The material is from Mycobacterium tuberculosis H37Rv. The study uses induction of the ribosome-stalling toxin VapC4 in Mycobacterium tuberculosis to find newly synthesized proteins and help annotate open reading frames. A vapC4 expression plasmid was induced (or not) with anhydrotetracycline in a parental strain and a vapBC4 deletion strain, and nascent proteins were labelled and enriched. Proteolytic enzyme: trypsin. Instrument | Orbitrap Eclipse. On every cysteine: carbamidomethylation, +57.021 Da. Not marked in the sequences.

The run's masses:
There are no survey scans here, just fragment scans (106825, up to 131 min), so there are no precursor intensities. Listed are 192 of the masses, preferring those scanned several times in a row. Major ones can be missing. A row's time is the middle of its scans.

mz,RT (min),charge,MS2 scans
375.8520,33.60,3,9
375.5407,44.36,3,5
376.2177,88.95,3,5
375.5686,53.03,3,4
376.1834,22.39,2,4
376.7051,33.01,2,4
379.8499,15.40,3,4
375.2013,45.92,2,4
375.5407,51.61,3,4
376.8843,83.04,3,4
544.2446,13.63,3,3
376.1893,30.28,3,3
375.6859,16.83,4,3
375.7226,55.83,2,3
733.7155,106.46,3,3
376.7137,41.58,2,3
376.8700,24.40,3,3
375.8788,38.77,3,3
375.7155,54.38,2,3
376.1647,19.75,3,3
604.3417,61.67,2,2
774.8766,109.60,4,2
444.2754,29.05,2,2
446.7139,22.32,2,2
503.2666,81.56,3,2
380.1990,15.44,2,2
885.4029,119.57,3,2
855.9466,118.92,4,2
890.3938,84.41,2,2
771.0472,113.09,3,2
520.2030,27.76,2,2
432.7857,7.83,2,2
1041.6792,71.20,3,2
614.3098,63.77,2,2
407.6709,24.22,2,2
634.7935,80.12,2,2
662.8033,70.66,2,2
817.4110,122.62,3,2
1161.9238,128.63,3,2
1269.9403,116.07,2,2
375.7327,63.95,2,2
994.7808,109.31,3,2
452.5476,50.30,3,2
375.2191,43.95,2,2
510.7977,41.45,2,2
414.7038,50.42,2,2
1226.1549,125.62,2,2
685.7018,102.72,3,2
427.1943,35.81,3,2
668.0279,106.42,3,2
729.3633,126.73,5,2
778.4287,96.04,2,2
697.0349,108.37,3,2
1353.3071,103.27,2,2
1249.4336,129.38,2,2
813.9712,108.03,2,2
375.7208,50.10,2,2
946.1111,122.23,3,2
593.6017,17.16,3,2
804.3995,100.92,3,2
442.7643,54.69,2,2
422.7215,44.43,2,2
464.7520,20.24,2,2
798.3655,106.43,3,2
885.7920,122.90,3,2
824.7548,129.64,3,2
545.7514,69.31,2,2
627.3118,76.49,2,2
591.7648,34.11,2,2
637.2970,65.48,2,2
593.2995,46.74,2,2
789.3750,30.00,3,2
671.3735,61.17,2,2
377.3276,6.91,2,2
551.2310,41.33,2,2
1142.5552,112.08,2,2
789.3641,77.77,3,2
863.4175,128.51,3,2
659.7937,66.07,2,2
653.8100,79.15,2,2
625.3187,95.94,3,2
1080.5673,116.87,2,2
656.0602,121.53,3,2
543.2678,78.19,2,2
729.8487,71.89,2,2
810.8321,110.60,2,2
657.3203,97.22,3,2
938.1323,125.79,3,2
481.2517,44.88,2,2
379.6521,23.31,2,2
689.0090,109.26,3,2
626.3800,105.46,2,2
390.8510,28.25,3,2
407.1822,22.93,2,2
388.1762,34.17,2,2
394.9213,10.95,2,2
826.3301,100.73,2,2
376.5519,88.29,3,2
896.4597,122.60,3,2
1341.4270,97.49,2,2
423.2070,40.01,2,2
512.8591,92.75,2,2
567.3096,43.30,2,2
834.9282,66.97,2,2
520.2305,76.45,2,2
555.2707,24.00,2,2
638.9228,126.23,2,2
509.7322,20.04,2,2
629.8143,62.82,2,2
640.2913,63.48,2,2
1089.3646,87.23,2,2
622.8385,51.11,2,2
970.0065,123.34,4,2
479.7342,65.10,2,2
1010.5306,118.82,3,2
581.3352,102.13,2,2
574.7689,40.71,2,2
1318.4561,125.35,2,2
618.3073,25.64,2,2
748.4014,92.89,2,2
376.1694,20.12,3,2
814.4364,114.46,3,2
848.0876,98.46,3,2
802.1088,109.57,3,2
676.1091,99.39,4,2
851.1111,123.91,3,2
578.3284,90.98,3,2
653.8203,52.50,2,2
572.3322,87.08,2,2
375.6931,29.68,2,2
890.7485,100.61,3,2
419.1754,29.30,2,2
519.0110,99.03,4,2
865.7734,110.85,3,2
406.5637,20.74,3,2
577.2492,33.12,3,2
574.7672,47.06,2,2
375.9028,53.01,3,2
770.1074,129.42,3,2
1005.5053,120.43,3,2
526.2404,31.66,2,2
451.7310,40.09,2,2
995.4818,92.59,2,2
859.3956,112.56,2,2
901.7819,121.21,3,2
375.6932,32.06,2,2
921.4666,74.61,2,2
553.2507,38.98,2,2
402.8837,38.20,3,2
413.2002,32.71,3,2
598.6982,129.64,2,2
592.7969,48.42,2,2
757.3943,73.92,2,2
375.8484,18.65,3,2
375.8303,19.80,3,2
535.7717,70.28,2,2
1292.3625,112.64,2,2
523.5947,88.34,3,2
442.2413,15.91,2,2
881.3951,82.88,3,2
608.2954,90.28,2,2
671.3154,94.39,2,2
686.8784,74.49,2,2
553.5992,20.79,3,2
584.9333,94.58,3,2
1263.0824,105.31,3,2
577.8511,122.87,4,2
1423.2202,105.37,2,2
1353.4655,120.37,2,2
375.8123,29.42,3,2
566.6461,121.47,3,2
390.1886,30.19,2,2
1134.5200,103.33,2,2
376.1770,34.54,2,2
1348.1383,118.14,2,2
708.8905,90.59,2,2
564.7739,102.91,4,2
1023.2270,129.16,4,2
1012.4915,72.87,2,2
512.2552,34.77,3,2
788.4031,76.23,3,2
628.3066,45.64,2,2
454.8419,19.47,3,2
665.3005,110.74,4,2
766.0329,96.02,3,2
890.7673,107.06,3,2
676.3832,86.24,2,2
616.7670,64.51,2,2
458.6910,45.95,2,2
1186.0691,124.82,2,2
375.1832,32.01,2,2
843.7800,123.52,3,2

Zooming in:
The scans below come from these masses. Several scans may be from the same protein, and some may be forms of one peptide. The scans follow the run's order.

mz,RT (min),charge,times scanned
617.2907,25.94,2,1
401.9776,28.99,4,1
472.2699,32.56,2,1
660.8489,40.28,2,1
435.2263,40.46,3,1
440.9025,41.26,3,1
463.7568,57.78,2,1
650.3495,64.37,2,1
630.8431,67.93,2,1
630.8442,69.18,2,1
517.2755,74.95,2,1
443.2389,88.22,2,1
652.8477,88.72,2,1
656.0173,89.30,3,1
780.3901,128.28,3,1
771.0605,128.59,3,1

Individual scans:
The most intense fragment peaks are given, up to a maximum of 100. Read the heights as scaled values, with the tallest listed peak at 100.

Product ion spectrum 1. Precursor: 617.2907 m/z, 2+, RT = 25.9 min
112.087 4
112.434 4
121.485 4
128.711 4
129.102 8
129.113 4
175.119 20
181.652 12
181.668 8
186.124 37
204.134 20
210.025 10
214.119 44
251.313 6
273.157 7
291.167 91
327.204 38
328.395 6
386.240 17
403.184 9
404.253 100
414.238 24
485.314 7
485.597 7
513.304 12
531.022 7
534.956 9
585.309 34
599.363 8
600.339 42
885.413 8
Fragment annotation: none
Top candidate: not identified

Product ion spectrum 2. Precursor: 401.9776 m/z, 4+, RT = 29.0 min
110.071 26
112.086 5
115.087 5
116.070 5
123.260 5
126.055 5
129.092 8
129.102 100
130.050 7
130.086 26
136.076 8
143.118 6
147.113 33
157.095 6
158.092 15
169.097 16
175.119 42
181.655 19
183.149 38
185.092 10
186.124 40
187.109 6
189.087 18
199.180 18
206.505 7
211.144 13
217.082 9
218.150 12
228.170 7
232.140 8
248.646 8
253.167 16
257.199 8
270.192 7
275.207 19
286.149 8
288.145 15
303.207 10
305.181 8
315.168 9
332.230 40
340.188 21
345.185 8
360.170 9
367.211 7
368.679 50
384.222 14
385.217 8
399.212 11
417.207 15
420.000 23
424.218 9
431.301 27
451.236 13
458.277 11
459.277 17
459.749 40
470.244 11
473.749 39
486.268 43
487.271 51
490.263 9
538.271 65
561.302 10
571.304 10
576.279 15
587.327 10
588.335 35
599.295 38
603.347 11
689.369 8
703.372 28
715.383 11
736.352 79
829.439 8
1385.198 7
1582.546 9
Fragment annotation: y(1)-H2O 129.10; b(6) 736.35; b(9)++ 538.27; b(6)++ 368.68; y(3) 332.23; b(8)++ 473.75; b(5) 599.30; y(1) 147.11; y(4) 431.30; y(1)-NH3 130.09; imm. H 110.07; internal PIE 340.19; y(2) 275.21; b(7)++ 417.21; b(4) 470.24; b(3) 399.21; b(6)-NH3++ 360.17; y(2)-H2O 257.20
Top candidate: RQNAEHPIEVVGKK [secure, 99%]

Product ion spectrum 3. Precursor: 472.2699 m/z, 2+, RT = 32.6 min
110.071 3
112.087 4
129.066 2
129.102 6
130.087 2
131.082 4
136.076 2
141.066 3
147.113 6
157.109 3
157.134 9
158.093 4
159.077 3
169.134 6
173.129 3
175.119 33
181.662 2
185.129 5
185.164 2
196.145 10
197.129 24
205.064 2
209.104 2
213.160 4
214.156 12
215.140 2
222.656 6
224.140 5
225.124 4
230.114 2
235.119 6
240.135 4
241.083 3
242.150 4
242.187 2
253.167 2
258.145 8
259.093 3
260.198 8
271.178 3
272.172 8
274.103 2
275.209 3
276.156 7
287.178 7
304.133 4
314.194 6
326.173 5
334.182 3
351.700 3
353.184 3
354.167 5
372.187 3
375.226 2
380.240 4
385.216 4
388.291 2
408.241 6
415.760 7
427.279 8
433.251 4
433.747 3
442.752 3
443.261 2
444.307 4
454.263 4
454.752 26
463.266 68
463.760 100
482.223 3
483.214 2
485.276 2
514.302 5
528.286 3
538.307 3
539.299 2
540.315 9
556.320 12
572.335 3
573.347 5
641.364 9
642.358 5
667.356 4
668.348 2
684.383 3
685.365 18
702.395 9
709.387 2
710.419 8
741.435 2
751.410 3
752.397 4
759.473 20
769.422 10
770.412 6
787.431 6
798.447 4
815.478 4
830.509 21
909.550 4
Fragment annotation: prec-NH3++ 463.76; prec-H2O++ 463.27; y(1) 175.12; y(5)-NH3 685.37; a(2) 214.16; y(4)-NH3 556.32; b(6) 769.42; y(5) 702.40; y(3)-NH3 427.28; y(4)++ 287.18; y(2)-NH3 314.19; y(6)++ 408.24; b(2)-H2O 224.14; b(3)-NH3 354.17; y(4) 573.35; b(2) 242.15; b(2)-NH3 225.12; y(6)-NH3 798.45; y(3) 444.31; b(6)-NH3 752.40; b(6)++ 385.22; y(6) 815.48; y(1)-NH3 158.09; imm. R-NH3 112.09; b(6)-H2O 751.41; internal EE 259.09; b(3)-H2O 353.18; y(5)++ 351.70; b(4)-H2O 482.22; y(5)-H2O 684.38; internal EE-H2O 241.08; y(1)-H2O 157.11; b(4)-NH3 483.21
Top candidate: QLEELRR [secure, 99%]
Probably mixed in: M(+15.99)GVTPPQAK (2+, m/z 472.75): y(1) 147.11; b(2) 205.06; b(3) 304.13; y(4) 443.26; y(5) 540.32; y(6) 641.36

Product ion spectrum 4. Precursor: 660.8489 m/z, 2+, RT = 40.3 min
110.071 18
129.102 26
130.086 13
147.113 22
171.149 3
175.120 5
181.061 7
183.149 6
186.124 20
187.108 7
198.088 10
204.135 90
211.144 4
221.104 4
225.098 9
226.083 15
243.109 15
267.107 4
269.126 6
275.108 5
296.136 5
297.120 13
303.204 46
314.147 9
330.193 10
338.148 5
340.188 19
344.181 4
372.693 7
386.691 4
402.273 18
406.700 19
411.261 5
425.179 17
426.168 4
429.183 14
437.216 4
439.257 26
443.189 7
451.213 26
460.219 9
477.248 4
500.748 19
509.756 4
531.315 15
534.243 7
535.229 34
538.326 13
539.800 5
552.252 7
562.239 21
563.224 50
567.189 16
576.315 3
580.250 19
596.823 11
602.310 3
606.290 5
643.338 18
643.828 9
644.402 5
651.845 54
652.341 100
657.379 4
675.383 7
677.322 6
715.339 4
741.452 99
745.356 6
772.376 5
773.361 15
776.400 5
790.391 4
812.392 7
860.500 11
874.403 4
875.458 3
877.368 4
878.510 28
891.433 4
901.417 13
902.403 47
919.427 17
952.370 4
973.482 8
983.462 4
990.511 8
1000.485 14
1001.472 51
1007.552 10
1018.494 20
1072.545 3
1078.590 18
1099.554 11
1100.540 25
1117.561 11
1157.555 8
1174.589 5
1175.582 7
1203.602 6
Fragment annotation: prec-NH3++ 652.34; y(7) 741.45; y(2) 204.14; prec-H2O++ 651.85; b(9)-NH3 1001.47; b(5)-NH3 563.22; b(8)-NH3 902.40; y(3) 303.20; y(8) 878.51; b(8)-H2O++ 451.21; internal PIEV 439.26; y(1)-H2O 129.10; b(10)-NH3 1100.54; y(1) 147.11; b(5)-H2O 562.24; b(9) 1018.49; y(2)-H2O 186.12; b(5) 580.25; internal PIE 340.19; b(9)-H2O++ 500.75; imm. H 110.07; y(10) 1078.59; y(4) 402.27; b(4)-H2O 425.18; b(8) 919.43; b(2)-NH3 226.08; y(5) 531.32; b(2) 243.11; b(7)-NH3 773.36; b(9)-H2O 1000.49; internal PIEVV 538.33; b(8)-H2O 901.42; y(1)-NH3 130.09; b(3)-NH3 297.12; y(11)++ 596.82; y(8)-H2O 860.50; b(10) 1117.56; b(10)-H2O 1099.55; y(9) 1007.55; b(8)++ 460.22; b(2)-H2O 225.10; b(3) 314.15; b(11)-NH3 1157.56; y(2)-NH3 187.11; b(4) 443.19; a(5) 552.25; b(11) 13C 1175.58; internal PI-CO 183.15; y(10)++ 539.80; b(3)-H2O 296.14; internal AEH 338.15; b(11) 1174.59; y(6) 644.40; b(7)-H2O 772.38; internal EHPI 477.25; b(9)++ 509.76; b(4)-NH3 426.17; a(8) 891.43; b(7)-H2O++ 386.69; internal PI 211.14; internal EH 267.11; b(7) 790.39
Top candidate: QNAEHPIEVVGK [secure, 99%]

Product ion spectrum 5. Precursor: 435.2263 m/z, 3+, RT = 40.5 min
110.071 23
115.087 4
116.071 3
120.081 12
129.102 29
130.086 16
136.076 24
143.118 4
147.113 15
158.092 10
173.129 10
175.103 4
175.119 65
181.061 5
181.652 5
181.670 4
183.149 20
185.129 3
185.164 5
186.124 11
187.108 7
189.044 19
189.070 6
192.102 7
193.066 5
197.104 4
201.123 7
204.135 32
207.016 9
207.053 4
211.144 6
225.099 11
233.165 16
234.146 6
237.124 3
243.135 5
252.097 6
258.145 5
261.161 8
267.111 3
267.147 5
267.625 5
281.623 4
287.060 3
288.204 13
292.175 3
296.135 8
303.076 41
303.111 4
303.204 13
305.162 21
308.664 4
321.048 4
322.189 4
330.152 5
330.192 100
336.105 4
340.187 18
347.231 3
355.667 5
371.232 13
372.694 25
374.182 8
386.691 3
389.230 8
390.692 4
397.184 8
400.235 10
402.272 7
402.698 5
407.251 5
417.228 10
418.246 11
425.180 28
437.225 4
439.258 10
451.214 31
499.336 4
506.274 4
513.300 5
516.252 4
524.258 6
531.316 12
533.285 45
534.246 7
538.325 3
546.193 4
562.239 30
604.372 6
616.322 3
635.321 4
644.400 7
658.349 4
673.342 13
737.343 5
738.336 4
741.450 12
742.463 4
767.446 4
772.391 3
Against scan 4, this peptide measures about 17.03 Da lighter. Recurring here: scan 4's y(1), y(2), y(3), y(4), y(5), y(6) and y(7).
Fragment annotation: y(2) 204.14; y(1)-H2O 129.10; imm. H 110.07; y(1)-NH3 130.09; y(1) 147.11; y(7)++ 371.23; y(3) 303.20; y(5) 531.32; y(7) 741.45; y(2)-H2O 186.12; y(4) 402.27; y(2)-NH3 187.11; y(6) 644.40; y(5)-H2O 513.30; b(5)-NH3 546.19
Top candidate: (-17.03)-QNAEHPIEVVGK [secure, 99%]

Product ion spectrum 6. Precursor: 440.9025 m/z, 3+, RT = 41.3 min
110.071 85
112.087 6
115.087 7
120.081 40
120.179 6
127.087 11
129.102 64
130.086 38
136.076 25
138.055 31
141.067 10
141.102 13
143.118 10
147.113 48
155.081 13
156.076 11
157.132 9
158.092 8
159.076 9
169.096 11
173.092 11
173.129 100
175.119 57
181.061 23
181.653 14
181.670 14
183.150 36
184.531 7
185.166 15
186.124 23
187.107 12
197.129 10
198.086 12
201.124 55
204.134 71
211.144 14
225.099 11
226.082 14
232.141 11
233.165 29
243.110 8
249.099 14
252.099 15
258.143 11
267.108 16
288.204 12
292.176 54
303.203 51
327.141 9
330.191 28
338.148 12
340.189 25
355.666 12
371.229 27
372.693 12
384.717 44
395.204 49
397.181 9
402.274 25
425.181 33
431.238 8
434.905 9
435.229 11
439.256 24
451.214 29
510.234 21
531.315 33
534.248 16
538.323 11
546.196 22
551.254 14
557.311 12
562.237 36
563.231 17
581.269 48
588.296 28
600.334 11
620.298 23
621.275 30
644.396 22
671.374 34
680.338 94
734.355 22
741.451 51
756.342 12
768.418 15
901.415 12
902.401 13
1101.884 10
The same neutral mass as scan 4, in a different charge state. Recurring here: that scan's b(2), y(1), y(2), y(3), y(4), y(5), y(6) and y(7).
Fragment annotation: imm. H 110.07; y(2) 204.13; y(1)-H2O 129.10; y(7) 741.45; y(3) 303.20; y(1) 147.11; y(1)-NH3 130.09; b(5)-H2O 562.24; y(5) 531.32; b(4)-H2O 425.18; b(8)-H2O++ 451.21; y(7)++ 371.23; internal PIE 340.19; y(4) 402.27; internal PIEV 439.26; y(2)-H2O 186.12; y(6) 644.40; b(2)-NH3 226.08; b(8)-NH3 902.40; internal AEH 338.15; y(2)-NH3 187.11; b(8)-H2O 901.42; b(2)-H2O 225.10; prec-NH3+++ 435.23; internal PIEVV 538.32; b(2) 243.11
Top candidate: QNAEHPIEVVGK [secure, 99%]

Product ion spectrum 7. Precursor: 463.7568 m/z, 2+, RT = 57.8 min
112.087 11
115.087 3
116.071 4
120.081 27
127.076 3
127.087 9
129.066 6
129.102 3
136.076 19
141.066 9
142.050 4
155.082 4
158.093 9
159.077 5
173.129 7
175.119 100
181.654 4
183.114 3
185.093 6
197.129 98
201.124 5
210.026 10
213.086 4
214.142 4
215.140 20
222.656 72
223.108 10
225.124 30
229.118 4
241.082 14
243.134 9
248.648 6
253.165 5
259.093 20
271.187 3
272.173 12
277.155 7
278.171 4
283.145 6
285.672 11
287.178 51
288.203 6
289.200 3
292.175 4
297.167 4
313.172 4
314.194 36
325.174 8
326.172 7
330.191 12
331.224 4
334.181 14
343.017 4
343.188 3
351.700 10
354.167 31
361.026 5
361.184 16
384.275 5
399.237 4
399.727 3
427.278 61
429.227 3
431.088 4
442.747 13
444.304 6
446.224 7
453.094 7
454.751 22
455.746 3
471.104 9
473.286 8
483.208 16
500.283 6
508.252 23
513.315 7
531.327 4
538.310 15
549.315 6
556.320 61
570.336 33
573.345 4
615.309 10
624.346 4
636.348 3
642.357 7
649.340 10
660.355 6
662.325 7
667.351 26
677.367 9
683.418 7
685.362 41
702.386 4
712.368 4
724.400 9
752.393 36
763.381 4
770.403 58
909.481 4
Against scan 3, this peptide measures about 17.03 Da lighter. Shared peaks include scan 3's y(1), y(3), y(4), y(4)++, y(5) and y(5)++. Shifted by that mass: scan 3's b(2) to 225.12, b(6) to 752.39.
Fragment annotation: y(1) 175.12; a(2) 197.13; y(3)-NH3 427.28; y(4)-NH3 556.32; y(4)++ 287.18; y(5)-NH3 685.36; y(2)-NH3 314.19; b(6) 752.39; b(3) 354.17; b(2) 225.12; prec-H2O++ 454.75; internal LE-CO 215.14; internal EE 259.09; b(4) 483.21; internal EE-H2O 241.08; imm. R-NH3 112.09; y(5)++ 351.70; y(1)-NH3 158.09; a(6) 724.40; internal LE 243.13; a(3) 326.17; y(3) 444.30; y(4)-H2O++ 278.17; y(5) 702.39; y(6)-H2O++ 399.24; y(2) 331.22; y(4) 573.35; y(5)-NH3++ 343.19; y(6)-NH3++ 399.73
Top candidate: (-17.03)-QLEELRR [secure, 99%]

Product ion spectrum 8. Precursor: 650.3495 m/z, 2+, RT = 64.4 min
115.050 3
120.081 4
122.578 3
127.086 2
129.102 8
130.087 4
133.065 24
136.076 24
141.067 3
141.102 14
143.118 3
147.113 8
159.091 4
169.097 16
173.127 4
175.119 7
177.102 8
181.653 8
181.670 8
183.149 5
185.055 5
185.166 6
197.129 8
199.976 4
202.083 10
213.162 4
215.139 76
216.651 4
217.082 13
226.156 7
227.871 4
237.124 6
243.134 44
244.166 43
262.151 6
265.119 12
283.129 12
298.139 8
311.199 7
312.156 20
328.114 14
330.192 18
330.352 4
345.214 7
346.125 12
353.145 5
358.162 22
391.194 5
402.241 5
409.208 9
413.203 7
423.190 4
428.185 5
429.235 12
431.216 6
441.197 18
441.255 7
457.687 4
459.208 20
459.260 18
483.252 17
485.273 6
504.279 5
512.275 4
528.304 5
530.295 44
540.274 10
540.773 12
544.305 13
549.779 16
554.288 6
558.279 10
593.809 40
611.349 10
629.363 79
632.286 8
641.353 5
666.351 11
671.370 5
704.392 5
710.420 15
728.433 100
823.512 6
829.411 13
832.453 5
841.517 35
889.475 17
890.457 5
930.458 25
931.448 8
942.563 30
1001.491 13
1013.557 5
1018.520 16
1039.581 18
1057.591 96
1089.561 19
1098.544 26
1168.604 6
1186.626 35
Fragment annotation: y(11)++ 593.81; y(10) 1089.56; y(8) 889.48; y(9) 1018.52; y(9)-NH3 1001.49; y(1) 175.12; y(11)-H2O 1168.60; y(2) 262.15; y(6) 704.39; a(2) 183.15; y(4) 504.28; y(3) 391.19; y(7) 832.45
Top candidate: IPAEGQSILESR [probable, 90%]
Probably mixed in: IEDTLVVAGGTPK (2+, m/z 650.36): y(1) 147.11; b(2) 243.13; y(2) 244.17; y(3) 345.21; b(3) 358.16; b(4) 459.21; y(5) 459.26; y(6) 530.30; y(7) 629.36; y(8) 728.43; y(9) 841.52; y(10) 942.56; y(11) 1057.59; y(12) 1186.63

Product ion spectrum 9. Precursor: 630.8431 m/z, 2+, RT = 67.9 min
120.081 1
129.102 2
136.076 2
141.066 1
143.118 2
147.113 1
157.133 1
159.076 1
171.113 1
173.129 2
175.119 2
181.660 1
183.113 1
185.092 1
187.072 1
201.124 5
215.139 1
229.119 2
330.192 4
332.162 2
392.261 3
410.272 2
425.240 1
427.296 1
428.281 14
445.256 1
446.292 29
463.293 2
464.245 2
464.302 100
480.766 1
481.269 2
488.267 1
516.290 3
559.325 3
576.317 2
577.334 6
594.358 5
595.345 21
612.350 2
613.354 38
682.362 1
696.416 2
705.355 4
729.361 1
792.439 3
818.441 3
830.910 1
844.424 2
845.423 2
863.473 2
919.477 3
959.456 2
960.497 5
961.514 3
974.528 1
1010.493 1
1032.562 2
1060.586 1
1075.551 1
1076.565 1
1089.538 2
Fragment annotation: a(2) 201.12; y(7) 705.36; y(9) 919.48; y(8) 818.44; y(1) 175.12; b(2) 229.12; y(6) 576.32; y(10) 1032.56; b(4)-H2O 425.24
Top candidate: EVLTIEGSVSAR [probable, 90%]
Probably mixed in: LADPAYIAAQAR (2+, m/z 630.34): y(4) 445.26; y(5) 516.29; y(7) 792.44; y(8) 863.47; y(10) 1075.55

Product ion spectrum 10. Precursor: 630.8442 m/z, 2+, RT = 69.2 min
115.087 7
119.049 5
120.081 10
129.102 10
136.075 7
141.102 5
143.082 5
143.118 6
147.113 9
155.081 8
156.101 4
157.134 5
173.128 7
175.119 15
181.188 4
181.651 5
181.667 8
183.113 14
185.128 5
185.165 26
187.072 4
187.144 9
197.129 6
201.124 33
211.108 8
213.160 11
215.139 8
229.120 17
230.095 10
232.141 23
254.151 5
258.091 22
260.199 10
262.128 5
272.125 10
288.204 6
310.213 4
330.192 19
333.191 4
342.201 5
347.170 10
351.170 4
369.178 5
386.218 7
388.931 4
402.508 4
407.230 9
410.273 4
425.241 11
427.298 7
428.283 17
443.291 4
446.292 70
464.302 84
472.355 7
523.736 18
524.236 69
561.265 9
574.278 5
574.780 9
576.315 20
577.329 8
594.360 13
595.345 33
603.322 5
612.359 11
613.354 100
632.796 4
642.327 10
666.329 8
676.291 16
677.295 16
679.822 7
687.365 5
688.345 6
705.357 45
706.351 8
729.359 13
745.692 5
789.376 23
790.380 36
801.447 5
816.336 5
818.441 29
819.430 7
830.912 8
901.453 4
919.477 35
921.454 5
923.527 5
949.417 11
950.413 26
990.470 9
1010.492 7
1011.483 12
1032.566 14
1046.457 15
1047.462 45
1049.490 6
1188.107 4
Same precursor as scan 9. Shared peaks include scan 9's b(2), y(1), y(6), y(7), y(8), y(9) and y(10).
Fragment annotation: y(7) 705.36; y(9) 919.48; a(2) 201.12; y(8) 818.44; y(6) 576.32; b(2) 229.12; y(1) 175.12; y(10) 1032.57; b(4)-H2O 425.24; b(2)-H2O 211.11; b(3) 342.20; y(3) 333.19
Top candidate: EVLTIEGSVSAR [secure, 99%]
Probably mixed in: VIPCLDVDDGR (2+, m/z 629.81): b(2) 213.16; y(2) 232.14; b(3) 310.21; y(3) 347.17; y(5) 561.27; y(6) 676.29; y(7) 789.38; y(9) 1046.46

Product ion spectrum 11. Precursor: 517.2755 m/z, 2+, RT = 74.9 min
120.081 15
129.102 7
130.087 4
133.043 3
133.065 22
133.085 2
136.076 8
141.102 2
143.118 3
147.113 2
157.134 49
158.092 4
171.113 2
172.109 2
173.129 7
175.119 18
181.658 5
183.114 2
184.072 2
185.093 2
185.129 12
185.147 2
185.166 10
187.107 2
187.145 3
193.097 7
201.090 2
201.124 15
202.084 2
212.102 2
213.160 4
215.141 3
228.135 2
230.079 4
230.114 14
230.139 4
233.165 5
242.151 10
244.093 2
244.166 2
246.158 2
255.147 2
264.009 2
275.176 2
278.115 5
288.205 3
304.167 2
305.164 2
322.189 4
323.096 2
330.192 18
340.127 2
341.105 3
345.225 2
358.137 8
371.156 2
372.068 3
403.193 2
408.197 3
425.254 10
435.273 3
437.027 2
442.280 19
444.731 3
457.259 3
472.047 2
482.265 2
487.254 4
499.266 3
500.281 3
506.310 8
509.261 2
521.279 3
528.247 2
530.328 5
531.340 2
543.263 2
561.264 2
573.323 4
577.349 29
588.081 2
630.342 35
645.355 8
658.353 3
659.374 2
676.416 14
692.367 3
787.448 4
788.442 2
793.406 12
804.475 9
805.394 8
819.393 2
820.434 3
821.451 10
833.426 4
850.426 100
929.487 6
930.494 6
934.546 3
Fragment annotation: y(5) 577.35; y(1) 175.12; imm. F 120.08; y(6) 676.42; y(7) 804.48; b(3) 358.14; y(4) 506.31; y(1)-NH3 158.09; y(2) 322.19; y(7)-NH3 787.45; b(2) 230.08; y(3) 435.27; b(3)-H2O 340.13; a(2) 202.08; y(2)-NH3 305.16; b(5) 528.25
Top candidate: NDQVAALFR [secure, 99%]
Probably mixed in: AIGYGMPGIR (2+, m/z 517.78): b(2) 185.13; b(3) 242.15; y(2) 288.21; y(3) 345.23; y(4) 442.28; y(5) 573.32; y(6) 630.34; y(7) 793.41; y(8) 850.43

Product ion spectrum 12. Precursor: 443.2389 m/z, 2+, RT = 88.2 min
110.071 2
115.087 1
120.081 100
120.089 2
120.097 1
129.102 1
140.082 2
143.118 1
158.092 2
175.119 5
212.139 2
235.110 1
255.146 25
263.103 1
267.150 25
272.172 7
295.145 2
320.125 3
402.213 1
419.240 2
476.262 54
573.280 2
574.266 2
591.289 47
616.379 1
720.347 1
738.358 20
Fragment annotation: none
Top candidate: no confident match

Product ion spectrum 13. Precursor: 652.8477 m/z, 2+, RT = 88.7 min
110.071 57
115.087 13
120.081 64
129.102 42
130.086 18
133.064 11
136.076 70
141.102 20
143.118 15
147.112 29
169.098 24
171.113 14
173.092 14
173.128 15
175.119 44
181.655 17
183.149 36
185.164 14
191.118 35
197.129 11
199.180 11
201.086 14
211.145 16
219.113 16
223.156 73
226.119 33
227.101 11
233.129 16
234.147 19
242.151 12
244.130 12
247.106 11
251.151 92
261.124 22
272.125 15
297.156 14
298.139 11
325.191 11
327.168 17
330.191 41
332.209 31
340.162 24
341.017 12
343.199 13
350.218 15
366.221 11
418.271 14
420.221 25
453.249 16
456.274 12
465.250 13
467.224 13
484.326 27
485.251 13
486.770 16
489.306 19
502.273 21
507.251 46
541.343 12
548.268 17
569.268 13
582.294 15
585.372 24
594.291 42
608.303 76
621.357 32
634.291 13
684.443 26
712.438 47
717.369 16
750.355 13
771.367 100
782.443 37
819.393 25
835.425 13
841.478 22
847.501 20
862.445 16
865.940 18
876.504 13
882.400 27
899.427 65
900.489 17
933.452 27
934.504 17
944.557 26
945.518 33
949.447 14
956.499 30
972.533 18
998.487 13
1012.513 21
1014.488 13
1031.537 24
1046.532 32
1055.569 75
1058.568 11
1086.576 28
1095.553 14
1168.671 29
Fragment annotation: imm. F 120.08; y(1)-H2O 129.10; a(2) 191.12; y(1) 147.11; y(12) 1086.58; y(5) 489.31; y(2) 234.15; y(10) 972.53; y(1)-NH3 130.09; b(2) 219.11; y(10)++ 486.77; y(4) 418.27
Top candidate: FAGGPSDALAALSK [probable, 90%]
Probably mixed in: HLVDEPQNLIK (2+, m/z 653.36): b(2) 251.15; b(3) 350.22; b(5) 594.29; y(6) 712.44; b(7) 819.39; y(7) 841.48; y(8) 956.50; b(9) 1046.53; y(9) 1055.57

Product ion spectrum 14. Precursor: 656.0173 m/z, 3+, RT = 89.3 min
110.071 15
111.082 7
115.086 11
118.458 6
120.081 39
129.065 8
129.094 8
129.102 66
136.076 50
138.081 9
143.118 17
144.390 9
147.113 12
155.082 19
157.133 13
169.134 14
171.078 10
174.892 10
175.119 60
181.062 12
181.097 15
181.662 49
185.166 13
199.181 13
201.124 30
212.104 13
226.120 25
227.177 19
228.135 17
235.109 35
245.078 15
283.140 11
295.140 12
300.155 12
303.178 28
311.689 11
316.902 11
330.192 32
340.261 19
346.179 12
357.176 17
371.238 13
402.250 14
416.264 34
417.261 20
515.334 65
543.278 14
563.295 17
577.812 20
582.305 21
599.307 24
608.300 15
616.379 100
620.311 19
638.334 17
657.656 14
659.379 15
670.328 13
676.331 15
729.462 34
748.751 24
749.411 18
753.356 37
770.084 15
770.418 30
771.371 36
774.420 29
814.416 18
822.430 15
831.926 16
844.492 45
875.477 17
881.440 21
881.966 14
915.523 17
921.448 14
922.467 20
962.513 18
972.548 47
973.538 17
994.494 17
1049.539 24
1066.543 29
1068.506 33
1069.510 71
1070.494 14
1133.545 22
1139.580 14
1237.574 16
Fragment annotation: y(6) 616.38; y(5) 515.33; y(1) 175.12; y(10) 972.55; y(8) 844.49; b(7) 753.36; y(7) 729.46; y(4) 416.26; a(2) 201.12; y(3) 303.18; y(9) 915.52; internal GADL 357.18; b(9) 994.49; b(12) 1237.57; imm. H 110.07; internal ADL 300.16
Top candidate: IDGTHQTLQGADLTVIGAR [secure, 99%]

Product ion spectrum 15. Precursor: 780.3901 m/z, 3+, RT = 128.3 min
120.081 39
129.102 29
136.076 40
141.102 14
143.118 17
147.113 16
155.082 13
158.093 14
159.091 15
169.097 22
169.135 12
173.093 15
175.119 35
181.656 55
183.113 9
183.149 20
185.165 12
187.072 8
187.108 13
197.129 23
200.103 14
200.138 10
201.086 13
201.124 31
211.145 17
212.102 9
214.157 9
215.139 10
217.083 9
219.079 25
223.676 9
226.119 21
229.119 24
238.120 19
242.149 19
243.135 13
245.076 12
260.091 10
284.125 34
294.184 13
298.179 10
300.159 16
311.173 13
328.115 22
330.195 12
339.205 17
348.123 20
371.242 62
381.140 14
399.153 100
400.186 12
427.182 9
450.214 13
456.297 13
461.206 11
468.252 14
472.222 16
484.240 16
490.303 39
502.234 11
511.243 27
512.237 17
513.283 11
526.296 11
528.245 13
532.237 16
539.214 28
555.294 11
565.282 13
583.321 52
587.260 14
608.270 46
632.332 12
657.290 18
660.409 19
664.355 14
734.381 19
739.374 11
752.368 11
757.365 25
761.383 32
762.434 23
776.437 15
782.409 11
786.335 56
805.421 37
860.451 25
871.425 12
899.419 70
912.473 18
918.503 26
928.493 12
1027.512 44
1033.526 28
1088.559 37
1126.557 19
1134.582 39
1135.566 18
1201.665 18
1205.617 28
Fragment annotation: imm. Y 136.08; y(9) 1134.58; y(6) 805.42; y(1) 175.12; b(3)-CH4SO 284.13; y(8) 1033.53; y(10) 1205.62; y(7) 918.50; b(2) 219.08; b(3) 348.12; y(5) 734.38; b(5) 532.24; imm. W 159.09; y(1)-NH3 158.09; b(2)-CH4SO 155.08; b(4) 461.21
Top candidate: M(+15.99)AELAPAGYTLATDLAEW(+31.99)LVR [probable, 85%]; else something else [outside chance, 15%]

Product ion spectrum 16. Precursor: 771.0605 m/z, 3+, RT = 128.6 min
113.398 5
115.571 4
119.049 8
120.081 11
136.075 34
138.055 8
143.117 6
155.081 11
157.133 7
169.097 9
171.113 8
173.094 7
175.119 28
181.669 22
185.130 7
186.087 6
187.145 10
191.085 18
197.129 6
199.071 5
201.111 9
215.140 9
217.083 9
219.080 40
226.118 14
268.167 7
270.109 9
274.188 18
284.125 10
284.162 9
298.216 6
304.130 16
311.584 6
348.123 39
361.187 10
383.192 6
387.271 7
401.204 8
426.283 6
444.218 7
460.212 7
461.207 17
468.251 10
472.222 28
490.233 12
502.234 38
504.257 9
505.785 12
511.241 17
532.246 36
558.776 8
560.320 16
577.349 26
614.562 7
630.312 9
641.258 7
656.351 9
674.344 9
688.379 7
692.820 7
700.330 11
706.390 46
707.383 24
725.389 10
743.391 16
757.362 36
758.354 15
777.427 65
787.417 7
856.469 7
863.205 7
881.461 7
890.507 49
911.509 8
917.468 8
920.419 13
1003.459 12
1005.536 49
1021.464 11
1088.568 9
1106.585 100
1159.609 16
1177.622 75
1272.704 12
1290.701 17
Relative to scan 15, the neutral mass is about 27.99 Da lighter. Recurring here: that scan's b(2), b(3), b(4), b(5) and y(1). Shifted by that mass: that scan's y(5) to 706.39, y(6) to 777.43, y(7) to 890.51, y(8) to 1005.54, y(9) to 1106.59.
Fragment annotation: y(9) 1106.59; y(10) 1177.62; y(6) 777.43; y(7) 890.51; y(8) 1005.54; y(5) 706.39; b(2) 219.08; b(3) 348.12; b(5) 532.25; b(8) 757.36; imm. Y 136.08; y(1) 175.12; y(4) 577.35; y(2) 274.19; a(2) 191.09; y(11) 1290.70; b(4) 461.21; y(10)-H2O 1159.61; y(4)-NH3 560.32; internal PAG 226.12; b(9) 920.42; b(10)-H2O 1003.46; y(11)-H2O 1272.70; internal PAGYT 490.23; b(10) 1021.46; b(2)-CH4SO 155.08; b(7) 700.33; b(3)-CH4SO 284.13; internal TL-CO 187.15; internal TL 215.14; internal TD 217.08; y(9)-H2O 1088.57; internal AP 169.10; y(17)-NH3++ 917.47; internal LATD 401.20; internal LA 185.13; y(5)-H2O 688.38; y(3) 387.27; y(16)-H2O++ 881.46; internal LA-CO 157.13; internal AT 173.09; internal TL-H2O 197.13; internal TD-H2O 199.07
Top candidate: M(+15.99)AELAPAGYTLATDLAEW(+3.99)LVR [probable, 90%]

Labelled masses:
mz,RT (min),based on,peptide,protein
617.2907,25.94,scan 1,no label,-
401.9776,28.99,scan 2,RQNAEHPIEVVGKK,ilvC
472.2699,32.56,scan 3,QLEELRR,ilvC
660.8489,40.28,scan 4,QNAEHPIEVVGK,ilvC
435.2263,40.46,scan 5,(-17.03)-QNAEHPIEVVGK,ilvC
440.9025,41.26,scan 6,QNAEHPIEVVGK,ilvC
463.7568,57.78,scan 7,(-17.03)-QLEELRR,ilvC
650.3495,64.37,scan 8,IPAEGQSILESR,secY
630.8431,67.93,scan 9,EVLTIEGSVSAR,argH
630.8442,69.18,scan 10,EVLTIEGSVSAR,argH
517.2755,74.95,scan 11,NDQVAALFR,argH
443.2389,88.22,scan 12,no label,-
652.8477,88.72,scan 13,FAGGPSDALAALSK,argH
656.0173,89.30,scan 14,IDGTHQTLQGADLTVIGAR,mpt83
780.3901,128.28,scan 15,M(+15.99)AELAPAGYTLATDLAEW(+31.99)LVR,argH
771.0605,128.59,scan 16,M(+15.99)AELAPAGYTLATDLAEW(+3.99)LVR,argH

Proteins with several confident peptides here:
- Scans 2, 3, 4, 5, 6 and 7: 3 peptides of Ketol-acid reductoisomerase (NADP(+)) (ilvC, P9WKJ7). These scans cover residues 302-321 of its 337 residues.
- Scans 9, 10, 11, 13, 15 and 16: 4 peptides of Argininosuccinate lyase (argH, P9WPY7). These scans cover residues 13-26, 115-123, 361-381 and 428-439 of its 470 residues.